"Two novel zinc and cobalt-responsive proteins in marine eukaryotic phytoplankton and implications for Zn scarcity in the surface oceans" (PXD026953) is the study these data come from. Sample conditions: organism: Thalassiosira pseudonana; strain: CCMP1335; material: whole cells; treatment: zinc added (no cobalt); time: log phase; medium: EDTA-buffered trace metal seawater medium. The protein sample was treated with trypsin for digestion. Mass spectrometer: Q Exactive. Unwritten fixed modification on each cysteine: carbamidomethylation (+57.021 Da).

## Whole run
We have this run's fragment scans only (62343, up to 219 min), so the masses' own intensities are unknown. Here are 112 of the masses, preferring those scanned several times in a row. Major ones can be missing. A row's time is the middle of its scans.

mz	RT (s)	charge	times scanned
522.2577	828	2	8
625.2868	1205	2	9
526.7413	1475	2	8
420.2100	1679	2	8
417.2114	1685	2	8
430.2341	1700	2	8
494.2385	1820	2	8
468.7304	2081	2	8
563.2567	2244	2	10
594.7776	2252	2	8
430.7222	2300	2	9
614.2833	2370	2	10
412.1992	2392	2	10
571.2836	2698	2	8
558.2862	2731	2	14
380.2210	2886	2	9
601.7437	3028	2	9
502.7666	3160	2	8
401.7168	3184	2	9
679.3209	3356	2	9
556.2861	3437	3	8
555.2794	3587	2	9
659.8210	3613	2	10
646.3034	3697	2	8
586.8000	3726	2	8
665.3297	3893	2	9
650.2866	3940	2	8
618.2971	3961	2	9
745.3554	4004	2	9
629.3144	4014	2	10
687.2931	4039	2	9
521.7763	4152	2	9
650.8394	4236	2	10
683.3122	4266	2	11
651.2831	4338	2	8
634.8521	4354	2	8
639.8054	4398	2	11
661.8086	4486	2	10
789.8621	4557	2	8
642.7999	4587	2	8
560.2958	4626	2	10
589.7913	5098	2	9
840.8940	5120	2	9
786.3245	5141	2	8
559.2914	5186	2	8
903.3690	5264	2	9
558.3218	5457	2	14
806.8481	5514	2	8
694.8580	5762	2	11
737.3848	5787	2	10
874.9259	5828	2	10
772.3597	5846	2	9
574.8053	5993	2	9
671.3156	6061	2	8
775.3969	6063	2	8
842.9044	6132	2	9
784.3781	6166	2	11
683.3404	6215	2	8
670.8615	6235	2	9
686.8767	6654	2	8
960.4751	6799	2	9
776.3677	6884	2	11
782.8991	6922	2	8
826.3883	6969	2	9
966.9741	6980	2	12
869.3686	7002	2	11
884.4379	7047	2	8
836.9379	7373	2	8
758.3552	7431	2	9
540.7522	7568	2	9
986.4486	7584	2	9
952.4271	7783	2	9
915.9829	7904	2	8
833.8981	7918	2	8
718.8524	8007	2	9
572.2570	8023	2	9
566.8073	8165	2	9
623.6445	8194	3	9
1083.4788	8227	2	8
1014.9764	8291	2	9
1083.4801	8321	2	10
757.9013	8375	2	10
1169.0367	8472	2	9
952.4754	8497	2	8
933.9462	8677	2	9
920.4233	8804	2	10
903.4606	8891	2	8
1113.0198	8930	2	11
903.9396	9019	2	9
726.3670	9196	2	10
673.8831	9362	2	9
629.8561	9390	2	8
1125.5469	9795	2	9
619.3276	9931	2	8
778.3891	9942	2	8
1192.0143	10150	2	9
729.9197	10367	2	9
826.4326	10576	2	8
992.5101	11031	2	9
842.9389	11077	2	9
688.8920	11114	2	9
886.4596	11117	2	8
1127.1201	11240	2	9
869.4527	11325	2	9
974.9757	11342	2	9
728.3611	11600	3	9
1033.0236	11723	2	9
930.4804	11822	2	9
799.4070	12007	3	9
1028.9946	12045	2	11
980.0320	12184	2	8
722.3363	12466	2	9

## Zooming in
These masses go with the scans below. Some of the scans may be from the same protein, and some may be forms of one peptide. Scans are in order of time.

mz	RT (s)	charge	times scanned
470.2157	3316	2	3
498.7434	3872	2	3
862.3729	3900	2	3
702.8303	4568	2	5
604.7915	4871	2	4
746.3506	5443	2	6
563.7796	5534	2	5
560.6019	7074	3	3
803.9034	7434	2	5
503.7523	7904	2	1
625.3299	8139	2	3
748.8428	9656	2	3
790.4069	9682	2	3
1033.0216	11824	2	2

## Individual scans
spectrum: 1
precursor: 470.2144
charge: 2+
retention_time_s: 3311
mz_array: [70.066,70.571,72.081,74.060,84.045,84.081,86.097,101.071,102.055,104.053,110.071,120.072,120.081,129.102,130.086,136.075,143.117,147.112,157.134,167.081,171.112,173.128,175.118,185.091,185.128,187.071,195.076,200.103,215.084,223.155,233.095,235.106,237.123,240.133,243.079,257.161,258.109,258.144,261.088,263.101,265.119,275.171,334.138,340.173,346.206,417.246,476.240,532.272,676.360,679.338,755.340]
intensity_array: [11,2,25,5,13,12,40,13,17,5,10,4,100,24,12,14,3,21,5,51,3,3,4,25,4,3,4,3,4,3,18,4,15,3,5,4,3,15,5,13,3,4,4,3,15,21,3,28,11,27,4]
Best hit: EMFDAAQK
Conf.: 0.99
Not ruled out: -
Source protein: Calreticulin-like protein (THAPSDRAFT_34810, B8C4G1, Thalassiosira pseudonana)
What each peak is:
ion	m/z
immonium E-H2O	84.045
immonium K-NH3	84.081
immonium Q	101.071
a1	102.055
immonium M	104.053
immonium F	120.081
y1-H2O	129.102
y1-NH3	130.086
y1	147.112
int DA	187.071
int AQ	200.103
a2	233.095
int FD-CO	235.106
b2-H2O	243.079
y2-H2O	257.161
int DAA	258.109
y2-NH3	258.144
b2	261.088
int FD	263.101
y2	275.171
int FDA	334.138
y6²⁺	340.173
y3	346.206
y4	417.246
y5	532.272
y6	679.338

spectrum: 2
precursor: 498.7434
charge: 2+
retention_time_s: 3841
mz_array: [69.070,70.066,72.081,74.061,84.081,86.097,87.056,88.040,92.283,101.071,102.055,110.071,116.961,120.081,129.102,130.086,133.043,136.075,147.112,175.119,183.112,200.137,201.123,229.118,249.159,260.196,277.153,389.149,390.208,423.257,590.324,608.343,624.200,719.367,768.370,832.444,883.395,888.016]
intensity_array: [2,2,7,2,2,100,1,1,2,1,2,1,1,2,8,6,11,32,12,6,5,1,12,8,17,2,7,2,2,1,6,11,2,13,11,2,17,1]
Best hit: IDCGGAYLK
Conf.: 0.90
Not ruled out: IDCGGAYIK (0.05)
Source protein: Calreticulin-like protein (THAPSDRAFT_34810, B8C4G1, Thalassiosira pseudonana)
What each peak is (best match):
ion	m/z
immonium K-NH3	84.081
immonium L/I	86.097
immonium D	88.040
y1-H2O	129.102
y1-NH3	130.086
immonium C(cam)	133.043
immonium Y	136.075
y1	147.112
a2	201.123
b2	229.118
int YL-CO	249.159
y2	260.196
int YL	277.153
b3	389.149
y3	423.257
y6	608.343
y7	768.370
y8	883.395

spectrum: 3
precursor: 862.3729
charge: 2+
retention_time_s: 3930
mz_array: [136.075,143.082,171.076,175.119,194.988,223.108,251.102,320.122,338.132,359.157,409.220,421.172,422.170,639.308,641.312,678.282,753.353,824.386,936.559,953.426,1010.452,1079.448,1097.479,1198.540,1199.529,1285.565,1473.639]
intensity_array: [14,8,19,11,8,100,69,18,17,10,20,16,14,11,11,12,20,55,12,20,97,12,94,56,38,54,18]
Best hit: SYSTSTSGEANTESFR
Conf.: 0.99
Not ruled out: -
Source protein: inorganic diphosphatase (THAPSDRAFT_269348, B8C6T9, Thalassiosira pseudonana)
What each peak is:
ion	m/z
immonium Y	136.075
y1	175.119
a2	223.108
b2	251.102
b3-H2O	320.122
b3	338.132
y3	409.220
b4-H2O	421.172
y5	639.308
y6	753.353
y7	824.386
y8	953.426
y9	1010.452
y10	1097.479
y11	1198.540
y12	1285.565
y14	1473.639

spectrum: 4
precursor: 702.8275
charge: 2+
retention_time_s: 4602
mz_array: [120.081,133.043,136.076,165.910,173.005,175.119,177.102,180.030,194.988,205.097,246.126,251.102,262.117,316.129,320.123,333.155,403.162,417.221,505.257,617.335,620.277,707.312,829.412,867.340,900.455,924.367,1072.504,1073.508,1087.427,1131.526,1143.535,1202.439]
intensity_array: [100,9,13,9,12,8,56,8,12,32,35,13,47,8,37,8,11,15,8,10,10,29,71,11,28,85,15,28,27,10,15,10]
Best hit: FNAGDAPDSLGANR
Conf.: 0.99
Not ruled out: -
Source protein: Rab GDP dissociation inhibitor (THAPSDRAFT_26136, B8BVN8, Thalassiosira pseudonana)
What each peak is:
ion	m/z
immonium F	120.081
y1	175.119
b2	262.117
b3-NH3	316.129
b3	333.155
y4	417.221
y6	617.335
y13-H2O²⁺	620.277
y8	829.412
y9	900.455
y11	1072.504
y12	1143.535
Probably co-isolated: GFDYGCSDAVCR (2+), giving b2 205.097, b3 320.123, y4 505.257, y6 707.312, y7 867.340, y8 924.367, y9 1087.427

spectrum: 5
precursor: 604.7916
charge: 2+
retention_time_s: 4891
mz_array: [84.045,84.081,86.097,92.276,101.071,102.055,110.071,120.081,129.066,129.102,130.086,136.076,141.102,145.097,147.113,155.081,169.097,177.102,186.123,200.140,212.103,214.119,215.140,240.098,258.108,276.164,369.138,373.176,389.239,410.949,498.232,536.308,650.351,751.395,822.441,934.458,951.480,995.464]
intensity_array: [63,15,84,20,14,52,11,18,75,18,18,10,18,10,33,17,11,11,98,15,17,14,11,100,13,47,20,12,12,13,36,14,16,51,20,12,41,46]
Best hit: EQEATNFLEK
Conf.: 0.99
Not ruled out: -
Source protein: 26S proteasome subunit (PSA6, B8LCY9, Thalassiosira pseudonana)
What each peak is:
ion	m/z
immonium E-H2O	84.045
immonium K-NH3	84.081
immonium L/I	86.097
immonium Q	101.071
a1	102.055
immonium F	120.081
y1-H2O	129.102
y1-NH3	130.086
y1	147.113
b2-H2O	240.098
b2	258.108
b3-H2O	369.138
y3	389.239
y4	536.308
y5	650.351
y6	751.395
y7	822.441
y8-NH3	934.458
y8	951.480

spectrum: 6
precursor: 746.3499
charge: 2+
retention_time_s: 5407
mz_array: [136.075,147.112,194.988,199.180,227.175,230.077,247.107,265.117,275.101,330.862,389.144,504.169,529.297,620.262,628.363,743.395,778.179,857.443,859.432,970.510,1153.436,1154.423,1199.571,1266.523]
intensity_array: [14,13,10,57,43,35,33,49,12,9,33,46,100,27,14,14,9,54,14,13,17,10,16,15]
Best hit: EYNDINDVPDAVK
Conf.: 0.99
Not ruled out: -
Source protein: inorganic diphosphatase (THAPSDRAFT_269348, B8C6T9, Thalassiosira pseudonana)
What each peak is:
ion	m/z
immonium Y	136.075
y1	147.112
int ND	230.077
a2	265.117
b2-H2O	275.101
b3-H2O	389.144
b4-H2O	504.169
y5	529.297
y6	628.363
y7	743.395
y8	857.443
y9	970.510
y11	1199.571

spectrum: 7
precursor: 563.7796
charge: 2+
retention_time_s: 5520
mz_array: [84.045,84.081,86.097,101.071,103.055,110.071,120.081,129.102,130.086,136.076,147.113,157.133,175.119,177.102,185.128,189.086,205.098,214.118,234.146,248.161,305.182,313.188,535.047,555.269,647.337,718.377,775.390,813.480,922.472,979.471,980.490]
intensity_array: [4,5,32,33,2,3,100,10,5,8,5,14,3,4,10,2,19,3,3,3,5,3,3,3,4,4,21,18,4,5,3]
Best hit: FGFGAENVASK
Conf.: 0.99
Not ruled out: -
Source protein: transketolase (TKT1, B8BQU3, Thalassiosira pseudonana)
What each peak is:
ion	m/z
immonium E-H2O	84.045
immonium K-NH3	84.081
immonium F	120.081
y1-H2O	129.102
y1-NH3	130.086
y1	147.113
a2	177.102
b2	205.098
int NV	214.118
y2	234.146
y3	305.182
p-NH3²⁺	555.269
y6	647.337
y7	718.377
y8	775.390
y9	922.472
y10	979.471

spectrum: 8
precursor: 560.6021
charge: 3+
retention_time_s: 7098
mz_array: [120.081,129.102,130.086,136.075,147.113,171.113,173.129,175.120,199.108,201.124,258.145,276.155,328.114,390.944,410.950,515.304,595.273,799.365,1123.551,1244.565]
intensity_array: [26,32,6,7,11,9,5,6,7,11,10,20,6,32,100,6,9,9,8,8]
Best hit: TPDDKPLNGFGFDEK
Conf.: 0.90
Not ruled out: -
Source protein: inorganic diphosphatase (THAPSDRAFT_269348, B8C6T9, Thalassiosira pseudonana)
What each peak is:
ion	m/z
immonium F	120.081
y1-H2O	129.102
y1-NH3	130.086
y1	147.113
a2	171.113
b2	199.108
y2-H2O	258.145
y2	276.155
int PDD	328.114
y5	595.273
y7	799.365
y10	1123.551

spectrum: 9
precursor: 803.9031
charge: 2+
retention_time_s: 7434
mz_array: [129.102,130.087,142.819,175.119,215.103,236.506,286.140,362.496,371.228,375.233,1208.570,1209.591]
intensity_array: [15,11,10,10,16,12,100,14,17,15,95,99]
Best hit: VDAIPEYSLDETVR
Conf.: 0.90
Not ruled out: -
Source protein: 26S proteasome subunit (PSA6, B8LCY9, Thalassiosira pseudonana)
What each peak is:
ion	m/z
y1	175.119
b2	215.103
b3	286.140
y3	375.233
y10	1208.570

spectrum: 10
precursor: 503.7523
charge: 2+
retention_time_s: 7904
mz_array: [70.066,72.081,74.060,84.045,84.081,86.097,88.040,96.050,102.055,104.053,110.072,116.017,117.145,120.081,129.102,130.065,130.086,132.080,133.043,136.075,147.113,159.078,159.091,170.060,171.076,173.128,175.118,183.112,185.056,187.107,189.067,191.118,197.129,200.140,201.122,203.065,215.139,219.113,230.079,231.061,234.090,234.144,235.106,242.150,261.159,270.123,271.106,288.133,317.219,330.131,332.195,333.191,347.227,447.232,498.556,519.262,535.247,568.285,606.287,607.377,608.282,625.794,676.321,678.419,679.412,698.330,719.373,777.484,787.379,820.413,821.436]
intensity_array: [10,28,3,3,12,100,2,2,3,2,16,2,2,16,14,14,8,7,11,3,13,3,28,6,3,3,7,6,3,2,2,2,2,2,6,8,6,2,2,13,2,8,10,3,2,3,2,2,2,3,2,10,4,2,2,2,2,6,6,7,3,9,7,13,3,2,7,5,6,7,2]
Best hit: WTIASDWK
Conf.: 0.99
Not ruled out: -
Source protein: Calreticulin-like protein (THAPSDRAFT_34810, B8C4G1, Thalassiosira pseudonana)
What each peak is:
ion	m/z
immonium T	74.060
immonium K-NH3	84.081
immonium L/I	86.097
immonium D	88.040
y1-H2O	129.102
y1-NH3	130.086
y1	147.113
immonium W	159.091
b2-H2O	270.123
b2	288.133
y2	333.191
y4	535.247
y5	606.287
y6	719.373
y7	820.413

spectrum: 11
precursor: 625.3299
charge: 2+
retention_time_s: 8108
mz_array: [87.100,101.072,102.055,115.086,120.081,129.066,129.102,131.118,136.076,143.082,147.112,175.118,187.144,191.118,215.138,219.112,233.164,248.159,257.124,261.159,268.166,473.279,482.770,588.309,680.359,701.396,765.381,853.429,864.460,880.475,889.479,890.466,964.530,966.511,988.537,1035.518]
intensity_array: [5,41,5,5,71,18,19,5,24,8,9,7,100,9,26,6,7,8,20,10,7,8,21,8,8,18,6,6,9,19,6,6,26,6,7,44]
Best hit: TIGNYLDNLAR
Conf.: 0.98
Not ruled out: -
Source protein: Diatom pyrenoid component 2 domain-containing protein (THAPSDRAFT_1786, B8BRY1, Thalassiosira pseudonana)
What each peak is:
ion	m/z
immonium Y	136.076
y1	175.118
a2	187.144
b2	215.138
y4	473.279
y5	588.309
y6	701.396
y7	864.460
y9	1035.518

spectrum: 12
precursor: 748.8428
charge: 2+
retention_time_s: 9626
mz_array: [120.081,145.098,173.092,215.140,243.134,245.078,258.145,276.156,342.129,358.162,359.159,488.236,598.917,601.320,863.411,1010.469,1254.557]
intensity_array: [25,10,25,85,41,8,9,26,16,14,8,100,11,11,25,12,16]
Best hit: LEDEFDFLPDEK
Conf.: 0.99
Not ruled out: -
Source protein: Calreticulin-like protein (THAPSDRAFT_34810, B8C4G1, Thalassiosira pseudonana)
What each peak is:
ion	m/z
immonium F	120.081
a2	215.140
b2	243.134
int ED	245.078
y2-H2O	258.145
y2	276.156
int PDE	342.129
b3	358.162
y4	488.236
y5	601.320
y7	863.411
y10	1254.557

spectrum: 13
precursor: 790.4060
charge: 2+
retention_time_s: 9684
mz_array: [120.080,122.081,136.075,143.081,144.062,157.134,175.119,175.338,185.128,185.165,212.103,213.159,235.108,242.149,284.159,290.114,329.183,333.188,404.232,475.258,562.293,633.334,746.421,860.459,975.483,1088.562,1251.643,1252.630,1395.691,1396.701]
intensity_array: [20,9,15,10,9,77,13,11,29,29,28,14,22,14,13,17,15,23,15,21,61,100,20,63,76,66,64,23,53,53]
Best hit: AIGSYLDNLASAASAR
Conf.: 0.99
Not ruled out: -
Source protein: Diatom pyrenoid component 2 domain-containing protein (THAPSDRAFT_1786, B8BRY1, Thalassiosira pseudonana)
What each peak is:
ion	m/z
immonium Y	136.075
int AA	143.081
a2	157.134
y1	175.119
b2	185.128
b3	242.149
b4	329.183
y3	333.188
y4	404.232
y5	475.258
y6	562.293
y7	633.334
y8	746.421
y9	860.459
y10	975.483
y11	1088.562
y12	1251.643
y14	1395.691
y14+i	1396.701

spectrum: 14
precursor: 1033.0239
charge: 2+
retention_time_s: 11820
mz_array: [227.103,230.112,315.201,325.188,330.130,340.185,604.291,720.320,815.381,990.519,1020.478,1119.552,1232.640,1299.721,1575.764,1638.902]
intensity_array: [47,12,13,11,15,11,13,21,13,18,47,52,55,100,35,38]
Best hit: AGTLFDDIIVTDSLEEAQK
Conf.: 0.90
Not ruled out: -
Source protein: Calreticulin-like protein (THAPSDRAFT_34810, B8C4G1, Thalassiosira pseudonana)
What each peak is:
ion	m/z
b3	230.112
b4-H2O	325.188
int EEA	330.130
y5	604.291
b7	720.320
b8-H2O	815.381
y9	1020.478
y10	1119.552
y11	1232.640
y14	1575.764

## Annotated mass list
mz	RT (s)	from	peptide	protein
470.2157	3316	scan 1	EMFDAAQK	Calreticulin-like protein (B8C4G1)
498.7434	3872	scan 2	IDCGGAYLK	Calreticulin-like protein (B8C4G1)
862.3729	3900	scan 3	SYSTSTSGEANTESFR	inorganic diphosphatase (B8C6T9)
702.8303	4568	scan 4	FNAGDAPDSLGANR	Rab GDP dissociation inhibitor (B8BVN8)
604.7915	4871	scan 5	EQEATNFLEK	PSA6
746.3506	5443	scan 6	EYNDINDVPDAVK	inorganic diphosphatase (B8C6T9)
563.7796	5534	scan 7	FGFGAENVASK	TKT1
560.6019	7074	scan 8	TPDDKPLNGFGFDEK	inorganic diphosphatase (B8C6T9)
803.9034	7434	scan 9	VDAIPEYSLDETVR	PSA6
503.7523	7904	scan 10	WTIASDWK	Calreticulin-like protein (B8C4G1)
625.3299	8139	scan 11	TIGNYLDNLAR	Diatom pyrenoid component 2 domain-containing protein (B8BRY1)
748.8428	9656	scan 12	LEDEFDFLPDEK	Calreticulin-like protein (B8C4G1)
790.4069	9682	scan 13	AIGSYLDNLASAASAR	Diatom pyrenoid component 2 domain-containing protein (B8BRY1)
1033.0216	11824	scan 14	AGTLFDDIIVTDSLEEAQK	Calreticulin-like protein (B8C4G1)

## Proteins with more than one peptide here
- Scans 1, 2, 10, 12 and 14: 5 peptides of Calreticulin-like protein (THAPSDRAFT_34810, B8C4G1, Thalassiosira pseudonana). These scans cover residues 34-41, 104-112, 201-212, 331-349 and 364-371 of its 376 residues.
- Scans 3, 6 and 8: 3 peptides of inorganic diphosphatase (THAPSDRAFT_269348, B8C6T9, Thalassiosira pseudonana). These scans cover residues 37-52, 197-209 and 221-235 of its 271 residues.
- Scans 5 and 9: 2 peptides of 26S proteasome subunit (PSA6, B8LCY9, Thalassiosira pseudonana). These scans cover residues 171-180 and 182-195 of its 247 residues.
- Scans 11 and 13: 2 peptides of Diatom pyrenoid component 2 domain-containing protein (THAPSDRAFT_1786, B8BRY1, Thalassiosira pseudonana). These scans cover residues 127-137 and 480-495 of its 978 residues.